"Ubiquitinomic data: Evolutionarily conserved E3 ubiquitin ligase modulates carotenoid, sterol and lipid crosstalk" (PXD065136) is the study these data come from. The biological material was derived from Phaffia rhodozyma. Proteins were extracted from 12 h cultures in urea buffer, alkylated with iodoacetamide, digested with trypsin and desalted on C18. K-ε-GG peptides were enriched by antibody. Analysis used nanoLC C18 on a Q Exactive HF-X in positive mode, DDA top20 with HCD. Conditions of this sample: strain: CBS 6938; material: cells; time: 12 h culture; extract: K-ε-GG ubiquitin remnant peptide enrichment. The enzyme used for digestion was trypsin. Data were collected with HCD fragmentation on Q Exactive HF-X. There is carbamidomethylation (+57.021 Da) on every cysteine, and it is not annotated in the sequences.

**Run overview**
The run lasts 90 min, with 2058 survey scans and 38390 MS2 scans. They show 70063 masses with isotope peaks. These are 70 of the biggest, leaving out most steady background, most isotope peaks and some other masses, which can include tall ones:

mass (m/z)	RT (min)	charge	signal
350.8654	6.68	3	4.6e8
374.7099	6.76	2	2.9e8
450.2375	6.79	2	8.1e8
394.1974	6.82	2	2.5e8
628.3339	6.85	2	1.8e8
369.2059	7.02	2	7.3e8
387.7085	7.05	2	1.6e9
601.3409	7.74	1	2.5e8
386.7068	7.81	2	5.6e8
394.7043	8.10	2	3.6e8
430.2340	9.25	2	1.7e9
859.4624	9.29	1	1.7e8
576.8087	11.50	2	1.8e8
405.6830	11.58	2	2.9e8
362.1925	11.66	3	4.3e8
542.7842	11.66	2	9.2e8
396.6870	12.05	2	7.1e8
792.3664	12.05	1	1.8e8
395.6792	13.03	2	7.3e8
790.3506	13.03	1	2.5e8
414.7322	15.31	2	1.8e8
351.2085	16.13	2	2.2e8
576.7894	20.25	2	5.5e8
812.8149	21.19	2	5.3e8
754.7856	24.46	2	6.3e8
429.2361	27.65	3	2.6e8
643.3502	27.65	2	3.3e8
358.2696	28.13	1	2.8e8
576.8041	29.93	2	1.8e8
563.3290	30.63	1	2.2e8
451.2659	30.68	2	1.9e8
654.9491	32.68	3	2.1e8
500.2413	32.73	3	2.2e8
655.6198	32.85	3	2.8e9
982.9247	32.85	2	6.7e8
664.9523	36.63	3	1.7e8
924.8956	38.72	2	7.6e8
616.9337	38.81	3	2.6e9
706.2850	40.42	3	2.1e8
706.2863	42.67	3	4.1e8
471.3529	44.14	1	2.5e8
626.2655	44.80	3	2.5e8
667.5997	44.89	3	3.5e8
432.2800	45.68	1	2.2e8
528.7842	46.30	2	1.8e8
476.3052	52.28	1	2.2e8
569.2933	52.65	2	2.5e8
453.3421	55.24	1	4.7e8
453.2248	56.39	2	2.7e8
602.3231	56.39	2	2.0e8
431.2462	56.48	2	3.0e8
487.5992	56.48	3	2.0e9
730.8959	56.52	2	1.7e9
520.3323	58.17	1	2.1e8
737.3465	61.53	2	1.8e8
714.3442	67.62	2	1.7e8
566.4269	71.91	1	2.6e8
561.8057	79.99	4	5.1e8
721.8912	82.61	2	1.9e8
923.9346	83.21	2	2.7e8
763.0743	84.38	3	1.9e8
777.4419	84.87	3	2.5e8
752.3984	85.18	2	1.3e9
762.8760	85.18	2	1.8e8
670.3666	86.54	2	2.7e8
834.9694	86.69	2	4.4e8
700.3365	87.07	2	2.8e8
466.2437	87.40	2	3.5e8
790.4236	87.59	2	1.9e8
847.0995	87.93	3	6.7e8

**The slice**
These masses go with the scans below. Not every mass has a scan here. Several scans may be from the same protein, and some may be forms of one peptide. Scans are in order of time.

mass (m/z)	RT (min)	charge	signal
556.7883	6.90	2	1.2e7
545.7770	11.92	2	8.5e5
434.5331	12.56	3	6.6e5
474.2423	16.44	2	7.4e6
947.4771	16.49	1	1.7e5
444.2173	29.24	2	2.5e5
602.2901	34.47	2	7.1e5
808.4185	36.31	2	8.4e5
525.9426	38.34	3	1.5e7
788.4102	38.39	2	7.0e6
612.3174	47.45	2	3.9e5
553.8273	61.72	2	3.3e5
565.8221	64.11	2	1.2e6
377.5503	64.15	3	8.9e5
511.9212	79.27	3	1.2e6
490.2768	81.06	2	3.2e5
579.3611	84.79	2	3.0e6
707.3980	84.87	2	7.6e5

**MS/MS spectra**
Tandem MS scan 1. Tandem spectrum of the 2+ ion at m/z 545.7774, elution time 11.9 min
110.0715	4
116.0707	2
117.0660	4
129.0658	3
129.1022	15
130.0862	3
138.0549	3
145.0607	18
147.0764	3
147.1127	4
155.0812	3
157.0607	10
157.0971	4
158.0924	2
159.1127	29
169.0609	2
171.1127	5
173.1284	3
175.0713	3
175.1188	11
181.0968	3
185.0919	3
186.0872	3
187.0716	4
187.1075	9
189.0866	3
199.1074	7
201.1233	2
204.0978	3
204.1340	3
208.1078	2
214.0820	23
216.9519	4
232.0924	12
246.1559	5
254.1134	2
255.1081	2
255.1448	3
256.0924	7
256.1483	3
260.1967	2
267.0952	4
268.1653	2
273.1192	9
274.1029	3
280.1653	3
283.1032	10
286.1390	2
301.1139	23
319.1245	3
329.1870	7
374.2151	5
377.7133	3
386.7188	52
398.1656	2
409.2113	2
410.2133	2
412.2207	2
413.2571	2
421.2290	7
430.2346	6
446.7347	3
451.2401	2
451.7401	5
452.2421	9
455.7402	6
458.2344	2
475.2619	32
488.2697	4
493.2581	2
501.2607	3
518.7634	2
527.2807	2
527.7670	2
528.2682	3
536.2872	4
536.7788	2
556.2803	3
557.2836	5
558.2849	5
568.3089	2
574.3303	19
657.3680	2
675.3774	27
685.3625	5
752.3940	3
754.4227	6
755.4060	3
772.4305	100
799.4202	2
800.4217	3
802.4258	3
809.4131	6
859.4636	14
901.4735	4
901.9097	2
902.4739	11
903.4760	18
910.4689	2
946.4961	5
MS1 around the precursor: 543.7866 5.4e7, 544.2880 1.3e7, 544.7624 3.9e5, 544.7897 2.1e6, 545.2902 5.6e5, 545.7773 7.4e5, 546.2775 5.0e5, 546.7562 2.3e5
Interpretation: SGSSPTVTQAR
Reliability: 99%
Other contenders: -
Source protein: Predicted membrane protein (A0A0F7SRR9, Phaffia rhodozyma)
Identified fragments:
117.0660  a2
145.0607  b2
147.0764  internal-SS-CO
157.0607  internal-SS-H2O
157.0971  internal-SP-CO
158.0924  y1-NH3
171.1127  internal-PT-CO
173.1284  internal-TV-CO
175.0713  internal-SS
175.1188  y1
181.0968  internal-PT-H2O
185.0919  internal-SP
199.1074  internal-PT
201.1233  internal-TV
204.0978  a3
214.0820  b3-H2O
232.0924  b3
246.1559  y2
286.1390  internal-SPT
301.1139  b4-H2O
319.1245  b4
329.1870  y6-H2O 2+
374.2151  y3
377.7133  y7-H2O 2+
386.7188  y7 2+
398.1656  b5-H2O
421.2290  y8-H2O 2+
430.2346  y8 2+
458.2344  y4-NH3
475.2619  y4
493.2581  y10-H2O 2+
527.2807  internal-PTVTQ
574.3303  y5
657.3680  y6-H2O
675.3774  y6
754.4227  y7-H2O
755.4060  y7-NH3
772.4305  y7
859.4636  y8
946.4961  y9

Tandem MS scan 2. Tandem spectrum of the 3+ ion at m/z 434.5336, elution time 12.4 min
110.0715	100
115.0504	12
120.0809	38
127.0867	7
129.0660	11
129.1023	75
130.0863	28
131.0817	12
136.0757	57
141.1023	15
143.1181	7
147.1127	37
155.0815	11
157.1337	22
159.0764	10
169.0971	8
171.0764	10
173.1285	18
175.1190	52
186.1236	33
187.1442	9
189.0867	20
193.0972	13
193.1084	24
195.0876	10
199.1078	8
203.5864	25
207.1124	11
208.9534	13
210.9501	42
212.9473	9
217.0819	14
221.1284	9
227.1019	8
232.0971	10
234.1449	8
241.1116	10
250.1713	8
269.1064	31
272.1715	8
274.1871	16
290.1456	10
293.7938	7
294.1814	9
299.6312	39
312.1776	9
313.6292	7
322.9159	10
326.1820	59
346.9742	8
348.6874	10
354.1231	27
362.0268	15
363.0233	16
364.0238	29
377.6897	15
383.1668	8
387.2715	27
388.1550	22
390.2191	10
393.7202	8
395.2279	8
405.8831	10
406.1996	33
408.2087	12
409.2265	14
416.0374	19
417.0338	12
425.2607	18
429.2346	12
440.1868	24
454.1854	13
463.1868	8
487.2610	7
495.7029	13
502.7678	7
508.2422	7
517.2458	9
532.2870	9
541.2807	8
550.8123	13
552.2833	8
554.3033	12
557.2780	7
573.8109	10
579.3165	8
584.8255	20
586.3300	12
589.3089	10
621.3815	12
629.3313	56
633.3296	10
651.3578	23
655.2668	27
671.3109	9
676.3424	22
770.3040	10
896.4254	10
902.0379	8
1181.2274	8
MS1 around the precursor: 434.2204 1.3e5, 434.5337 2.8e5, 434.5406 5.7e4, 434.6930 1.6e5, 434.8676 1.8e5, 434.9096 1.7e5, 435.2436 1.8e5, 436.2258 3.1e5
Interpretation: HMHGYSGHTFK
Reliability: 99%
Other contenders: -
Source protein: Catalase (A0A0F7SYD4, Phaffia rhodozyma)
Identified fragments:
110.0715  imm. H
120.0809  imm. F
129.1023  y1-H2O
130.0863  y1-NH3
136.0757  imm. Y
147.1127  y1
203.5864  b3 2+
232.0971  b4 2+
241.1116  a2
269.1064  b2
294.1814  y2
313.6292  b5 2+
383.1668  internal-SGHT
388.1550  b3-H2O
395.2279  y3
454.1854  b8 2+
463.1868  b4
495.7029  b9-H2O 2+
508.2422  y9-H2O 2+
517.2458  y9 2+
532.2870  y4
589.3089  y5
676.3424  y6
770.3040  b7
896.4254  y8

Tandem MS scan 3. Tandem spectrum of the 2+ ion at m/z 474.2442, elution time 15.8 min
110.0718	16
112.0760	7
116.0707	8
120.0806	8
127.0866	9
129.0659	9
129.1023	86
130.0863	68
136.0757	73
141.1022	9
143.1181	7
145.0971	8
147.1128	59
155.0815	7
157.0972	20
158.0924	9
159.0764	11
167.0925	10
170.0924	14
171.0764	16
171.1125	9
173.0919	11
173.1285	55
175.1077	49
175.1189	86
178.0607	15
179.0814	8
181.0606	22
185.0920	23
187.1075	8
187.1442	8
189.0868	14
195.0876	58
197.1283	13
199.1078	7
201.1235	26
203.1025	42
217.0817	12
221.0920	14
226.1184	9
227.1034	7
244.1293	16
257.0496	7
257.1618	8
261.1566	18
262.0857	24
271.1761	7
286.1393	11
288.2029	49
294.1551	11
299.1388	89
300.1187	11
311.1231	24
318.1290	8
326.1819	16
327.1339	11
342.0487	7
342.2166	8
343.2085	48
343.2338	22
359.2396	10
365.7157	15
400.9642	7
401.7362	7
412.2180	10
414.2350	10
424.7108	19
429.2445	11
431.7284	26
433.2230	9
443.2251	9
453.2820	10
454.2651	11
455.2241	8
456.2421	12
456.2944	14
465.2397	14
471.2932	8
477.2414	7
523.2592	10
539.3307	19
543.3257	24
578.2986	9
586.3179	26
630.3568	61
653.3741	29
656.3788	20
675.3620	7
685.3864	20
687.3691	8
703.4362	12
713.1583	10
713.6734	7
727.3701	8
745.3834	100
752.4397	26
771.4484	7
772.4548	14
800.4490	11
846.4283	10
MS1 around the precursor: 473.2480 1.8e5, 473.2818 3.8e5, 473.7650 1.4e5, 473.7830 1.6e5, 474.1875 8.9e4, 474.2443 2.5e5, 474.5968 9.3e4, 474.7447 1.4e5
Interpretation: TTDSSIPAR
Reliability: 99%
Other contenders: -
Source protein: HECT-type E3 ubiquitin transferase (A0A0F7SV33, Phaffia rhodozyma)
Identified fragments:
158.0924  y1-NH3
175.1077  a2
175.1189  y1
185.0920  b2-H2O
203.1025  b2
300.1187  b3-H2O
318.1290  b3
326.1819  y3-NH3
343.2085  y3
456.2944  y4
465.2397  p-H2O 2+
543.3257  y5
630.3568  y6
727.3701  y7-H2O
745.3834  y7
846.4283  y8

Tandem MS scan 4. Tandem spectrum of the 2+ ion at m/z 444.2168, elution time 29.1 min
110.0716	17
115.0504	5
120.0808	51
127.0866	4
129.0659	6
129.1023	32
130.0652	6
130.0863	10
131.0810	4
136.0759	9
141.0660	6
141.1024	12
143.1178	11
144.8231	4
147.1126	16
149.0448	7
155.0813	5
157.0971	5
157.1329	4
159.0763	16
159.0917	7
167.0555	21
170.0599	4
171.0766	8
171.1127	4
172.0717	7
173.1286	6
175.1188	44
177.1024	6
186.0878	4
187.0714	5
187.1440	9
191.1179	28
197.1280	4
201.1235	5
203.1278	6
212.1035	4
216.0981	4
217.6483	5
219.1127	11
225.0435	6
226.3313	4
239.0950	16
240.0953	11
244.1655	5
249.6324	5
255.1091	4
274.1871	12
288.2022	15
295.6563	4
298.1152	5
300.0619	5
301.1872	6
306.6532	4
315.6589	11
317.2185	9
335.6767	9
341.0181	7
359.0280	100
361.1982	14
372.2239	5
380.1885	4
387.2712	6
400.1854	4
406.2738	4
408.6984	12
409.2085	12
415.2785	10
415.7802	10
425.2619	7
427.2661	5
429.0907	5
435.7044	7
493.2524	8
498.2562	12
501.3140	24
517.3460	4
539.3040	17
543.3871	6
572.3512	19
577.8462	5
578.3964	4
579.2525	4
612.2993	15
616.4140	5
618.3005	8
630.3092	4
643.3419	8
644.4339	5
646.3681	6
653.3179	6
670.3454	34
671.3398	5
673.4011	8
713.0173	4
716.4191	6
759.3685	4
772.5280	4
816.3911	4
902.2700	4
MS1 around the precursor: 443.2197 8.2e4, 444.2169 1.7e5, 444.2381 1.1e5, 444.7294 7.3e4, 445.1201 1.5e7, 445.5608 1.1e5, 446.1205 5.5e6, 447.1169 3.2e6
Interpretation: AGFNHWR
Reliability: 99%
Other contenders: -
Source protein: NADH:ubiquinone oxidoreductase, NDUFS4/18 kDa subunit (A0A0F7SJN4, Phaffia rhodozyma)
Identified fragments:
110.0716  imm. H
120.0808  imm. F
129.0659  b2
159.0917  imm. W
175.1188  y1
306.6532  y4 2+
361.1982  y2
380.1885  y5 2+
400.1854  y6-NH3 2+
408.6984  y6 2+
435.7044  p-NH3 2+
498.2562  y3
612.2993  y4
759.3685  y5
816.3911  y6

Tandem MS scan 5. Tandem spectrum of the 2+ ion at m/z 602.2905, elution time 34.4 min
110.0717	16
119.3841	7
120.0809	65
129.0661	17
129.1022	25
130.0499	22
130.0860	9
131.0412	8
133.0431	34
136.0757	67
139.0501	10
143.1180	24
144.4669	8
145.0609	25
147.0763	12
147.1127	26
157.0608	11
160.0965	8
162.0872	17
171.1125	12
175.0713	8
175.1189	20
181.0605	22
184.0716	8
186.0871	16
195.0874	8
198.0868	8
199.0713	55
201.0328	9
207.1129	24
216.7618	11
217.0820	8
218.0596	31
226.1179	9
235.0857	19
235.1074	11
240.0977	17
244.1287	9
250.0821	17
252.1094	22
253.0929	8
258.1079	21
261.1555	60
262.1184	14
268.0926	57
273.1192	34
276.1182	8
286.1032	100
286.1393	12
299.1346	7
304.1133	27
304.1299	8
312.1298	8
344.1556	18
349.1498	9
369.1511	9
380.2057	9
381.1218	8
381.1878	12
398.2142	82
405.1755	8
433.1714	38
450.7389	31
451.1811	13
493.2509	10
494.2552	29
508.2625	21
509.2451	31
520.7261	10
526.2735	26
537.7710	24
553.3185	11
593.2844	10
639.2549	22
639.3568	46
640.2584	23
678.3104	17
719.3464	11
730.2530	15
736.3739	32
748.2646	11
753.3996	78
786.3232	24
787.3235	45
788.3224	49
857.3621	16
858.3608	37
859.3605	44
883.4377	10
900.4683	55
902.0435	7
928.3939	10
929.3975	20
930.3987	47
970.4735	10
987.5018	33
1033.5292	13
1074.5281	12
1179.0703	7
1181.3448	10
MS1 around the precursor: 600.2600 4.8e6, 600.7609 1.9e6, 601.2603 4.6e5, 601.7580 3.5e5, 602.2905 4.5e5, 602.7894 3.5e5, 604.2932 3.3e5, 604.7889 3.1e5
Interpretation: [Acetyl]-SSSFNLQHNK
Reliability: 99%
Other contenders: -
Source protein: phosphoglucomutase (alpha-D-glucose-1,6-bisphosphate-dependent) (A0A0F7SJW7, Phaffia rhodozyma)
Identified fragments:
110.0717  imm. H
120.0809  imm. F
129.1022  y1-H2O
130.0499  b1
130.0860  y1-NH3
147.0763  internal-SS-CO
147.1127  y1
157.0608  internal-SS-H2O
175.0713  internal-SS
199.0713  b2-H2O
207.1129  internal-SF-CO
217.0820  b2
235.1074  internal-SF
244.1287  y2-NH3
252.1094  internal-HN
261.1555  y2
262.1184  internal-FN
276.1182  a3
286.1032  b3-H2O
304.1133  b3
349.1498  internal-SFN
380.2057  y3-H2O
381.1878  y3-NH3
398.2142  y3
433.1714  b4-H2O
450.7389  y7 2+
451.1811  b4
493.2509  internal-NLQH
494.2552  y8 2+
508.2625  y4-H2O
509.2451  y4-NH3
520.7261  b9-NH3 2+
526.2735  y4
537.7710  y9 2+
593.2844  p-H2O 2+
639.3568  y5
678.3104  b6
736.3739  y6-NH3
753.3996  y6
883.4377  y7-NH3
900.4683  y7
970.4735  y8-NH3
987.5018  y8
1074.5281  y9

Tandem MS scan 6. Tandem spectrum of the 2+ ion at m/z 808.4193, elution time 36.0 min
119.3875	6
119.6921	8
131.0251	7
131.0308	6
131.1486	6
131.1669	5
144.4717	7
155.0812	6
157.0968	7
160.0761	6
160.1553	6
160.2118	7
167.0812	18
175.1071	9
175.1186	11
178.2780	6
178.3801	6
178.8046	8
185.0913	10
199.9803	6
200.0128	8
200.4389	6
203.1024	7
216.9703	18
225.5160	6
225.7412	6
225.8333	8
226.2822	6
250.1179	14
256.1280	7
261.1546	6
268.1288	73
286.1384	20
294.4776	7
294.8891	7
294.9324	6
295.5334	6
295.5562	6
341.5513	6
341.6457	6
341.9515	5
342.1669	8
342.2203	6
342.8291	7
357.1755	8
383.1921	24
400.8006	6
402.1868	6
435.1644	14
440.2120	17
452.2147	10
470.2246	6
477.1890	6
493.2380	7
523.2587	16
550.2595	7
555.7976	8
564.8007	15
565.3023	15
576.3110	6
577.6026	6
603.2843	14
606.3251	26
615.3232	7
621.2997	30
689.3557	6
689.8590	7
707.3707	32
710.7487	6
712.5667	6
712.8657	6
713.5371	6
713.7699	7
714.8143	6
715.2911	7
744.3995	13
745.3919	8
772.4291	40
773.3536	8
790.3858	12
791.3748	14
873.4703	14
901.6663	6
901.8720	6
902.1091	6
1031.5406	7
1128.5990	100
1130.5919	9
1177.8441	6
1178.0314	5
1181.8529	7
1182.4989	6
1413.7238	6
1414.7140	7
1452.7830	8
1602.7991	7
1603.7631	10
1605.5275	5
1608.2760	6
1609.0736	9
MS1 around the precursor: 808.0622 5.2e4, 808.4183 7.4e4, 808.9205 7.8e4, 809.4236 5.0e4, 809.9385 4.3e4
Interpretation: TTPSTPSATPVATAASR
Reliability: 99%
Other contenders: -
Source protein: HECT-type E3 ubiquitin transferase (A0A0F7SV33, Phaffia rhodozyma)
Identified fragments:
175.1071  a2
175.1186  y1
185.0913  b2-H2O
203.1024  b2
256.1280  internal-PSA
268.1288  internal-TPS-H2O
286.1384  internal-TPS
357.1755  internal-TPSA
383.1921  internal-PSTP
470.2246  b5-H2O
555.7976  y12-H2O 2+
564.8007  y12 2+
565.3023  y12 2+ iso1
576.3110  y6
606.3251  y13-H2O 2+
615.3232  y13 2+
707.3707  y15 2+
772.4291  y8
873.4703  y9
1031.5406  y11
1128.5990  y12
1413.7238  y15

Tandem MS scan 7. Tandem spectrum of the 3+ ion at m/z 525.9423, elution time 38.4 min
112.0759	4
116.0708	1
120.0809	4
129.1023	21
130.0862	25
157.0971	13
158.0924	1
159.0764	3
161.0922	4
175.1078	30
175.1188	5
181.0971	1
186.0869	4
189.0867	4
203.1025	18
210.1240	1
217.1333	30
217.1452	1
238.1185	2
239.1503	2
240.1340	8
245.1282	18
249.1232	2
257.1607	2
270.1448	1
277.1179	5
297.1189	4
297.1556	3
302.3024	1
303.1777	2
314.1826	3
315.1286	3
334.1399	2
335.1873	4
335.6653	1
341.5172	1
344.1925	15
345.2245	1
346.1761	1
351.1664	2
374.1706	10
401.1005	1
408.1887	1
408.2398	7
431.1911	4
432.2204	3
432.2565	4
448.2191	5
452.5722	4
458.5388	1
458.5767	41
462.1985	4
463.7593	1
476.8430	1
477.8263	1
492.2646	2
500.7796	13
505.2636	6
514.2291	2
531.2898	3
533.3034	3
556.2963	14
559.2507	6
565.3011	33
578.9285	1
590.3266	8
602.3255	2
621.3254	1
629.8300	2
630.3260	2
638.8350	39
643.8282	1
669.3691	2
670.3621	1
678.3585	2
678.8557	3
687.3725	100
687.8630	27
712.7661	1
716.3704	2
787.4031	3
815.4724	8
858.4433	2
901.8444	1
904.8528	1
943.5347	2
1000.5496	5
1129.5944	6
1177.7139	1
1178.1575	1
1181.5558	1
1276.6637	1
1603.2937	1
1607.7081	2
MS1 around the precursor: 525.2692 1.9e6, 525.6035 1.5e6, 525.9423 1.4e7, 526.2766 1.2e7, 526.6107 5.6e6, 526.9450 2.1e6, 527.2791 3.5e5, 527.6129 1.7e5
Interpretation: TTPFEGQKPGTSGLR
Reliability: 99%
Other contenders: -
Source protein: phosphoglucomutase (alpha-D-glucose-1,6-bisphosphate-dependent) (A0A0F7SJW7, Phaffia rhodozyma)
Identified fragments:
120.0809  imm. F
158.0924  y1-NH3
159.0764  internal-GT
161.0922  internal-TS-CO
175.1078  a2
175.1188  y1
186.0869  internal-GQ
189.0867  internal-TS
203.1025  b2
217.1333  internal-PF-CO
245.1282  internal-PF
249.1232  internal-FE-CO
257.1607  internal-QK
277.1179  internal-FE
297.1189  internal-EGQ-H2O
314.1826  internal-GQK
315.1286  internal-EGQ
334.1399  internal-FEG
335.1873  y7-H2O 2+
344.1925  y7 2+
345.2245  y3
346.1761  internal-TPF
374.1706  internal-PFE
408.2398  y8 2+
431.1911  internal-PFEG
432.2565  y4
458.5767  y13 3+
462.1985  internal-FEGQ
463.7593  y9-NH3 2+
492.2646  y10-NH3 2+
500.7796  y10 2+
533.3034  y5
556.2963  y11-H2O 2+
559.2507  internal-PFEGQ
565.3011  y11 2+
590.3266  y6
629.8300  y12-H2O 2+
630.3260  y12-NH3 2+
638.8350  y12 2+
669.3691  y7-H2O
678.3585  y13-H2O 2+
678.8557  y13-H2O 2+ iso1
687.3725  y7
815.4724  y8
943.5347  y9
1000.5496  y10
1129.5944  y11
1276.6637  y12

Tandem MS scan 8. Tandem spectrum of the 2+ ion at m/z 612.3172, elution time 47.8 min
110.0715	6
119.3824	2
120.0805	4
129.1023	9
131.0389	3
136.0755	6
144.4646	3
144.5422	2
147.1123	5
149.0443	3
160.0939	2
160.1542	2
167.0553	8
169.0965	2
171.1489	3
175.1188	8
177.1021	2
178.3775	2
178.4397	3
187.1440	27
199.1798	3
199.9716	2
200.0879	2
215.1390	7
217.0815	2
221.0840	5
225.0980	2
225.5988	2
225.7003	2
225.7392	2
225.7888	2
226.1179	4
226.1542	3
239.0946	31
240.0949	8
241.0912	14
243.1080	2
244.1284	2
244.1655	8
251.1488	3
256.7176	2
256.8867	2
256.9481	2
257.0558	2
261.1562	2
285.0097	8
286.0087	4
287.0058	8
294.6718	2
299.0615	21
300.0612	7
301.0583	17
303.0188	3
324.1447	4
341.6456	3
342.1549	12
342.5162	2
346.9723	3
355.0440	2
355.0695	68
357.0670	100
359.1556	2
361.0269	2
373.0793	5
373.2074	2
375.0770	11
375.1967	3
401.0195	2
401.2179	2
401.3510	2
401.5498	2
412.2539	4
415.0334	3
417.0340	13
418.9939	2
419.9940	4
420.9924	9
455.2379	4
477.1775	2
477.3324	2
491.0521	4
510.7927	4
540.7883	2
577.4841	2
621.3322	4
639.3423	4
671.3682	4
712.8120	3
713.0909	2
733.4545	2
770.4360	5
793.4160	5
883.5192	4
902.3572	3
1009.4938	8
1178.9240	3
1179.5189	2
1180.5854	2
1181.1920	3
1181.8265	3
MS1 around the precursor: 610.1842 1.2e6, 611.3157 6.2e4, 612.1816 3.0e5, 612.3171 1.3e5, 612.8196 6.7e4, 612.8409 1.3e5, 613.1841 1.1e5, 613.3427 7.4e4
Interpretation: TLSETAFVNNK
Reliability: 90%
Other contenders: -
Source protein: HECT-type E3 ubiquitin transferase (A0A0F7SV33, Phaffia rhodozyma)
Identified fragments:
120.0805  imm. F
129.1023  y1-H2O
147.1123  y1
187.1440  a2
215.1390  b2
244.1284  y2-NH3
261.1562  y2
375.1967  y3
621.3322  y5
793.4160  y7
1009.4938  y9

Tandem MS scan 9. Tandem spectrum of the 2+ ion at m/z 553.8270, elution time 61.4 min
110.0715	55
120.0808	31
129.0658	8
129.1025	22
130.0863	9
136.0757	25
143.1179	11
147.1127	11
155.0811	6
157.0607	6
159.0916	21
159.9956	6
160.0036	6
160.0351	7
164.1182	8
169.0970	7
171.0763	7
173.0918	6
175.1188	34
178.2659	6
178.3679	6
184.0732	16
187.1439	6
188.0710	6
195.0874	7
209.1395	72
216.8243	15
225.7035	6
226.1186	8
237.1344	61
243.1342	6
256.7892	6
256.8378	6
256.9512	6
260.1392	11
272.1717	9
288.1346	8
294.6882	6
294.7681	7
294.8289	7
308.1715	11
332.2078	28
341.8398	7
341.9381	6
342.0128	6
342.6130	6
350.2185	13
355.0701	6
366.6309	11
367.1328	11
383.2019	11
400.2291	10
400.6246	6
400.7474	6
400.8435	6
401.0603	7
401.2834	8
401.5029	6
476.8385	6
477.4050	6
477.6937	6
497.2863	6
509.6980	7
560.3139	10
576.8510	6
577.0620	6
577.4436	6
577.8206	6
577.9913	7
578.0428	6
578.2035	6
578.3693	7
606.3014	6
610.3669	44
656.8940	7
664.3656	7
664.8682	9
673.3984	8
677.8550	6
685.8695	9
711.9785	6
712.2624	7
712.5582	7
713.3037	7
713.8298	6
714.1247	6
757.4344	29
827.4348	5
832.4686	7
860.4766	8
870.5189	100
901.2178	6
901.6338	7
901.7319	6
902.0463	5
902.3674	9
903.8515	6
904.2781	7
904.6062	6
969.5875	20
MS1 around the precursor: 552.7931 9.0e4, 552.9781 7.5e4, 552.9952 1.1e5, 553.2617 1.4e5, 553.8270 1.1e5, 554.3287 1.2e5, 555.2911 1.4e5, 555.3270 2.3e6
Interpretation: HVLFPIPQR
Reliability: 99%
Other contenders: -
Source protein: NADH:ubiquinone oxidoreductase, NDUFS4/18 kDa subunit (A0A0F7SJN4, Phaffia rhodozyma)
Identified fragments:
110.0715  imm. H
120.0808  imm. F
175.1188  y1
209.1395  a2
226.1186  internal-PQ
237.1344  b2
332.2078  b3-H2O
350.2185  b3
383.2019  y3-NH3
400.2291  y3
497.2863  b4
610.3669  y5
757.4344  y6
870.5189  y7
969.5875  y8

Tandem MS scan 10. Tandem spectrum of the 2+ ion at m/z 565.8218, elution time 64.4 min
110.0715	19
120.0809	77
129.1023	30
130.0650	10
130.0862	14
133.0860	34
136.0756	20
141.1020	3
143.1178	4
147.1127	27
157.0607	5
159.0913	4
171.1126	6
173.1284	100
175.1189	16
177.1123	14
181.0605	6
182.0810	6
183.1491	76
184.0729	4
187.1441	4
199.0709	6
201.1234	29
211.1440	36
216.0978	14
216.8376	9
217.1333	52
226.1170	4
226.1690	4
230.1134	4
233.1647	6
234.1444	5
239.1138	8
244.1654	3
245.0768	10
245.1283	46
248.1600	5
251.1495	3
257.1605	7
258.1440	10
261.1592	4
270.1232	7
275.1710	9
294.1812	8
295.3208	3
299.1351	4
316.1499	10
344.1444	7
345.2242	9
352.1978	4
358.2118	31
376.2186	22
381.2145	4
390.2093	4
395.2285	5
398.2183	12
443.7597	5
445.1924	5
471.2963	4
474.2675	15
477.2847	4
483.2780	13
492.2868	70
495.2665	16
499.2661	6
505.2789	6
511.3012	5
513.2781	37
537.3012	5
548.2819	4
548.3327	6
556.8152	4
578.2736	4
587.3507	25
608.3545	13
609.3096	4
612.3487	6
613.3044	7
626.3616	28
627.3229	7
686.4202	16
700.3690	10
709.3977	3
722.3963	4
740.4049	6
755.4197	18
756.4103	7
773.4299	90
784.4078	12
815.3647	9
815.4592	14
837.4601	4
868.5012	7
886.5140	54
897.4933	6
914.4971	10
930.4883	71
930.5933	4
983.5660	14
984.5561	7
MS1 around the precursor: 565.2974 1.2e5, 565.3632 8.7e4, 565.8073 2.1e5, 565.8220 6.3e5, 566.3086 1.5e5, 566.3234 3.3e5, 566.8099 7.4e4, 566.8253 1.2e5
Interpretation: FPIFIHTQK
Reliability: 99%
Other contenders: -
Source protein: Catalase (A0A0F7SYD4, Phaffia rhodozyma)
Identified fragments:
110.0715  imm. H
120.0809  imm. F
129.1023  y1-H2O
130.0862  y1-NH3
147.1127  y1
183.1491  internal-PI-CO
211.1440  internal-PI
217.1333  a2
230.1134  internal-TQ
233.1647  internal-IF-CO
239.1138  internal-HT
245.1283  b2
251.1495  internal-IH
257.1605  y2-H2O
258.1440  y2-NH3
261.1592  internal-IF
275.1710  y2
352.1978  internal-IHT
358.2118  b3
376.2186  y3
398.2183  internal-FIH
443.7597  y7 2+
471.2963  internal-PIFI
477.2847  a4
483.2780  y8-H2O 2+
492.2868  y8 2+
495.2665  y4-H2O
499.2661  internal-FIHT
505.2789  b4
511.3012  internal-IFIH
513.2781  y4
556.8152  p-H2O 2+
608.3545  y5-H2O
626.3616  y5
709.3977  internal-PIFIHT
755.4197  b6
756.4103  y6-NH3
773.4299  y6
868.5012  y7-H2O
886.5140  y7
983.5660  y8
Probable co-eluting peptide: TVDEVIEAVR (2+), giving y1 175.1189, b2 201.1234, b3 316.1499, y3 345.2242, b4 445.1924, y4 474.2675, y5 587.3507, y6 686.4202, y7 815.4592, y8 930.4883

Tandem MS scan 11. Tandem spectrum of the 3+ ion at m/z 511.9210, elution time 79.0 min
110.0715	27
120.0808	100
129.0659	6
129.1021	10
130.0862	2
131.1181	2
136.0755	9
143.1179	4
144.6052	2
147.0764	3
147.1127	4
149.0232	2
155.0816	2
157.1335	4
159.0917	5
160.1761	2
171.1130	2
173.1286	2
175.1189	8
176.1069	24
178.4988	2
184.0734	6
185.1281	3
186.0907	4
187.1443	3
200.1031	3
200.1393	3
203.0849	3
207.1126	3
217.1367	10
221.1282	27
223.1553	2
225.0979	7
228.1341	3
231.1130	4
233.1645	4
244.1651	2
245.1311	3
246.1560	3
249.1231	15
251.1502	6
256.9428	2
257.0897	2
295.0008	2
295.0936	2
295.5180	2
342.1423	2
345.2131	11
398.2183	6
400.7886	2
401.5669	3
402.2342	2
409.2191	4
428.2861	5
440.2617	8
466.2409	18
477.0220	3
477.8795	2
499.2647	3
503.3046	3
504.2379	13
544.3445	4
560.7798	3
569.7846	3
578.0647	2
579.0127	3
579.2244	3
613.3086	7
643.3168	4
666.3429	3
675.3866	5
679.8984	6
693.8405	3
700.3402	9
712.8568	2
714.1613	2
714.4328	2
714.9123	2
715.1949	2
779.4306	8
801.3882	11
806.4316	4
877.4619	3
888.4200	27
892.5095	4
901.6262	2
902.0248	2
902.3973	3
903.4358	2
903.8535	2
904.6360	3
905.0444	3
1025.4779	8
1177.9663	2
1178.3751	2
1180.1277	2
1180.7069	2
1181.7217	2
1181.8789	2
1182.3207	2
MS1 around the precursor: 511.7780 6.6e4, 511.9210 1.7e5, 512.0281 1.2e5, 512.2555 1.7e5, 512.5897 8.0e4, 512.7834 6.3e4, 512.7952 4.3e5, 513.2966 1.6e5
Interpretation: FTFLHSTSFGYAR
Reliability: 99%
Other contenders: -
Source protein: HECT-type E3 ubiquitin transferase (A0A0F7SV33, Phaffia rhodozyma)
Identified fragments:
110.0715  imm. H
120.0808  imm. F
136.0755  imm. Y
175.1189  y1
221.1282  a2
223.1553  internal-LH-CO
225.0979  internal-HS
231.1130  b2-H2O
246.1560  y2
249.1231  b2
251.1502  internal-LH
398.2183  internal-FLH
409.2191  y3
466.2409  y4
499.2647  internal-TFLH
504.2379  y9-H2O 2+
560.7798  y10-H2O 2+
569.7846  y10 2+
613.3086  y5
643.3168  y11 2+
693.8405  y12 2+
700.3402  y6
801.3882  y7
888.4200  y8
903.4358  b8-H2O
1025.4779  y9

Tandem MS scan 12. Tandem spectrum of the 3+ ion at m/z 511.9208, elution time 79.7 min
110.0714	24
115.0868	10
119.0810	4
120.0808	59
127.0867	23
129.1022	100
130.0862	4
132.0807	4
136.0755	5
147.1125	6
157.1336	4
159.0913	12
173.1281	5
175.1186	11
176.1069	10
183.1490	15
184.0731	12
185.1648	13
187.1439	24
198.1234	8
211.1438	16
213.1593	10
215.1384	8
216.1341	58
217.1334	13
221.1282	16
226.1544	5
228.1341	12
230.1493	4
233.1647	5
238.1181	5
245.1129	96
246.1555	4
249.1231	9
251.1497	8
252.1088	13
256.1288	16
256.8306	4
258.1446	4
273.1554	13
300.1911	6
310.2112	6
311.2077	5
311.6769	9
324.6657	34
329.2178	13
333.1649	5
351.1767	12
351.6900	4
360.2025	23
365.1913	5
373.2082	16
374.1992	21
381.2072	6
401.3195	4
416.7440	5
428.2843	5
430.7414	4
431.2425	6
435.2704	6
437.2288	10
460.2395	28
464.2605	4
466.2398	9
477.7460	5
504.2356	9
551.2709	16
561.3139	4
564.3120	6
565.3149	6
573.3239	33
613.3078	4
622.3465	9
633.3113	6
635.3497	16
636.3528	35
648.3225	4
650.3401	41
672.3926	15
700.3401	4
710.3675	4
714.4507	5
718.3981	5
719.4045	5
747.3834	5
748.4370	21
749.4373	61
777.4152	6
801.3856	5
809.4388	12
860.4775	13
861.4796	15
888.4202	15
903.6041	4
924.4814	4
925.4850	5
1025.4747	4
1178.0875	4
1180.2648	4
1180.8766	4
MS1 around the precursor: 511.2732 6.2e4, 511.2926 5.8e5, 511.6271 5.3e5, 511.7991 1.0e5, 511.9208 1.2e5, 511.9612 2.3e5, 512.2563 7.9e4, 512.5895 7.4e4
Same precursor as scan 11. The peaks in common include that scan's y1, y2, y4, y5, y6, y7, y8 and y9.
Interpretation: FTFLHSTSFGYAR
Reliability: 90%
Other contenders: -
Source protein: HECT-type E3 ubiquitin transferase (A0A0F7SV33, Phaffia rhodozyma)
Identified fragments:
110.0714  imm. H
120.0808  imm. F
136.0755  imm. Y
175.1186  y1
221.1282  a2
246.1555  y2
249.1231  b2
466.2398  y4
504.2356  y9-H2O 2+
613.3078  y5
700.3401  y6
801.3856  y7
888.4202  y8
1025.4747  y9

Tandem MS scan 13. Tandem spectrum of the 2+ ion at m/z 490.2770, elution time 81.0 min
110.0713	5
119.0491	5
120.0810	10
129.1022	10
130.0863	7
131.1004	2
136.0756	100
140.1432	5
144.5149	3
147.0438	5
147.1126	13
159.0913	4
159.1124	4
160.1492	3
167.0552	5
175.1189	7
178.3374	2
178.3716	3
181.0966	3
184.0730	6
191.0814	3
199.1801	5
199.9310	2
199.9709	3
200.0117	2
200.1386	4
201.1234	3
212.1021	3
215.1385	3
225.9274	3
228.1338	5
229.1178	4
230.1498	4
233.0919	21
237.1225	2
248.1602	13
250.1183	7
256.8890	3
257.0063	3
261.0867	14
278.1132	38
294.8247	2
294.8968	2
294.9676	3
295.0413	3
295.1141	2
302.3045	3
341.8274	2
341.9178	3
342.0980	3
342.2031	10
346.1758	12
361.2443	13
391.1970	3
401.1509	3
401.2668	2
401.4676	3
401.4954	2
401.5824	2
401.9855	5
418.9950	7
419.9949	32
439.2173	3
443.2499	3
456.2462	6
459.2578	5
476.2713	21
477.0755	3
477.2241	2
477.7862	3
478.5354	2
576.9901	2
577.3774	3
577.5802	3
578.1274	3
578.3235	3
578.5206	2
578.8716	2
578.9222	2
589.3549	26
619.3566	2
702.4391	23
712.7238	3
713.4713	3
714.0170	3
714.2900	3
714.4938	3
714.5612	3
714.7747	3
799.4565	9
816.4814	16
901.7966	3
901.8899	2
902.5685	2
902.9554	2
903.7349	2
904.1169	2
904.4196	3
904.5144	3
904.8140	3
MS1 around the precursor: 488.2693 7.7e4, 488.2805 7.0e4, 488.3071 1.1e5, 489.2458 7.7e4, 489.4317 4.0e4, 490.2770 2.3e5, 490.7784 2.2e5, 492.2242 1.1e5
Interpretation: YNILDLTK
Reliability: 99%
Other contenders: -
Source protein: Catalase (A0A0F7SYD4, Phaffia rhodozyma)
Identified fragments:
129.1022  y1-H2O
130.0863  y1-NH3
136.0756  imm. Y
147.1126  y1
200.1386  internal-NI-CO
201.1234  internal-LD-CO
215.1385  internal-LT
228.1338  internal-NI
229.1178  internal-LD
230.1498  y2-H2O
248.1602  y2
250.1183  a2
261.0867  b2-NH3
278.1132  b2
342.2031  internal-ILD
361.2443  y3
391.1970  b3
443.2499  internal-LDLT
456.2462  internal-NILD
476.2713  y4
589.3549  y5
702.4391  y6
799.4565  y7-NH3
816.4814  y7

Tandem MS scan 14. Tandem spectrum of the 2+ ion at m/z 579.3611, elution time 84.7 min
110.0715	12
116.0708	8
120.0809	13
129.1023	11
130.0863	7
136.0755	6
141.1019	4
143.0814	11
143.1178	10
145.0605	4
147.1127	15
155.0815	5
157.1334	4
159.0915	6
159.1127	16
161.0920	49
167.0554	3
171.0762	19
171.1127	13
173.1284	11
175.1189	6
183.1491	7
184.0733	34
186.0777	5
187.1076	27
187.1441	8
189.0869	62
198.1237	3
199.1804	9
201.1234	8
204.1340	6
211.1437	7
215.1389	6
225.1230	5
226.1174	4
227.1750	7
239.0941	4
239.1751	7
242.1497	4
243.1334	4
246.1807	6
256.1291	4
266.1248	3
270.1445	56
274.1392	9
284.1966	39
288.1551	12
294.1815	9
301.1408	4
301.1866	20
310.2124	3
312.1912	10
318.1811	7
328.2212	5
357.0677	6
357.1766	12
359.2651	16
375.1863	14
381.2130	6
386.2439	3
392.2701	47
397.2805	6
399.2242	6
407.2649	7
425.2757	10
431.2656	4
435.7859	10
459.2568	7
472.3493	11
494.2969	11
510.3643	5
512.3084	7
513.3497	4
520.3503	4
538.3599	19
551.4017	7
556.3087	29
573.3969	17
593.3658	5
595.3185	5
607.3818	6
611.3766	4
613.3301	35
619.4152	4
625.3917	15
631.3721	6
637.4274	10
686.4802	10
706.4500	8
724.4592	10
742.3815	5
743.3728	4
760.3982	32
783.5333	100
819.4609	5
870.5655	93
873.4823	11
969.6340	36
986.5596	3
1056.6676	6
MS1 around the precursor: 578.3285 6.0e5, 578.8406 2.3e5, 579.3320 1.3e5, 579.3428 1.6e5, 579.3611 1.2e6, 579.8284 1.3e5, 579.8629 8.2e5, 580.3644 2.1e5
Interpretation: TSVSPLTILVK
Reliability: 99%
Other contenders: -
Source protein: HECT-type E3 ubiquitin transferase (A0A0F7SV33, Phaffia rhodozyma)
Identified fragments:
129.1023  y1-H2O
130.0863  y1-NH3
147.1127  y1
159.1127  internal-SV-CO
161.0920  a2
171.0762  b2-H2O
183.1491  internal-PL-CO
187.1076  internal-SV
187.1441  internal-LT-CO
189.0869  b2
199.1804  internal-IL-CO
211.1437  internal-PL
215.1389  internal-LT
227.1750  internal-IL
246.1807  y2
256.1291  internal-SVS-H2O
270.1445  b3-H2O
274.1392  internal-SVS
288.1551  b3
294.1815  internal-PLT-H2O
310.2124  internal-LTI-H2O
312.1912  internal-PLT
328.2212  internal-LTI
357.1766  b4-H2O
359.2651  y3
375.1863  b4
392.2701  y7 2+
399.2242  internal-SPLT
425.2757  internal-PLTI
435.7859  y8 2+
472.3493  y4
538.3599  internal-PLTIL
573.3969  y5
637.4274  internal-PLTILV
686.4802  y6
783.5333  y7
870.5655  y8
969.6340  y9
1056.6676  y10

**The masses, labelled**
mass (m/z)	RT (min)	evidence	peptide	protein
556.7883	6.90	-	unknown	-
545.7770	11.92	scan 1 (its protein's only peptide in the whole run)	SGSSPTVTQAR	Predicted membrane protein (A0A0F7SRR9) (rests on one peptide)
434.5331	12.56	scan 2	HMHGYSGHTFK	Catalase (A0A0F7SYD4)
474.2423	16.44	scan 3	TTDSSIPAR	HECT-type E3 ubiquitin transferase (A0A0F7SV33)
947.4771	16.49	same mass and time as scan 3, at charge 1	TTDSSIPAR	HECT-type E3 ubiquitin transferase (A0A0F7SV33)
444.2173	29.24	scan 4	AGFNHWR	NADH:ubiquinone oxidoreductase, NDUFS4/18 kDa subunit (A0A0F7SJN4)
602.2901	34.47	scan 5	[Acetyl]-SSSFNLQHNK	phosphoglucomutase (alpha-D-glucose-1,6-bisphosphate-dependent) (A0A0F7SJW7)
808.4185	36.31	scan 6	TTPSTPSATPVATAASR	HECT-type E3 ubiquitin transferase (A0A0F7SV33)
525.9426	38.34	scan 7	TTPFEGQKPGTSGLR	phosphoglucomutase (alpha-D-glucose-1,6-bisphosphate-dependent) (A0A0F7SJW7)
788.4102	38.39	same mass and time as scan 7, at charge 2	TTPFEGQKPGTSGLR	phosphoglucomutase (alpha-D-glucose-1,6-bisphosphate-dependent) (A0A0F7SJW7)
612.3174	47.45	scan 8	TLSETAFVNNK	HECT-type E3 ubiquitin transferase (A0A0F7SV33)
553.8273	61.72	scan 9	HVLFPIPQR	NADH:ubiquinone oxidoreductase, NDUFS4/18 kDa subunit (A0A0F7SJN4)
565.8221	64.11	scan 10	FPIFIHTQK	Catalase (A0A0F7SYD4)
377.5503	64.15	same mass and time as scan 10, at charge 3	FPIFIHTQK	Catalase (A0A0F7SYD4)
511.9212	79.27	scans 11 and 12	FTFLHSTSFGYAR	HECT-type E3 ubiquitin transferase (A0A0F7SV33)
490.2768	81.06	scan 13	YNILDLTK	Catalase (A0A0F7SYD4)
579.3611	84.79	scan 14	TSVSPLTILVK	HECT-type E3 ubiquitin transferase (A0A0F7SV33)
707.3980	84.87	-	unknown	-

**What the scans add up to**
- Scans 2, 10 and 13: 3 peptides of Catalase (A0A0F7SYD4, Phaffia rhodozyma). These scans cover residues 146-154, 196-206 and 279-286 of its 523 residues.
- Scans 3, 6, 8, 11, 12 and 14: 5 peptides of HECT-type E3 ubiquitin transferase (A0A0F7SV33, Phaffia rhodozyma). These scans cover residues 6-14, 1049-1065, 1208-1218, 1680-1690 and 1731-1743 of its 2162 residues.
- Scans 4 and 9: 2 peptides of NADH:ubiquinone oxidoreductase, NDUFS4/18 kDa subunit (A0A0F7SJN4, Phaffia rhodozyma). These scans cover residues 103-109 and 1604-1612 of its 1681 residues.
- Scans 5 and 7: 2 peptides of phosphoglucomutase (alpha-D-glucose-1,6-bisphosphate-dependent) (A0A0F7SJW7, Phaffia rhodozyma). These scans cover residues 2-26 of its 567 residues.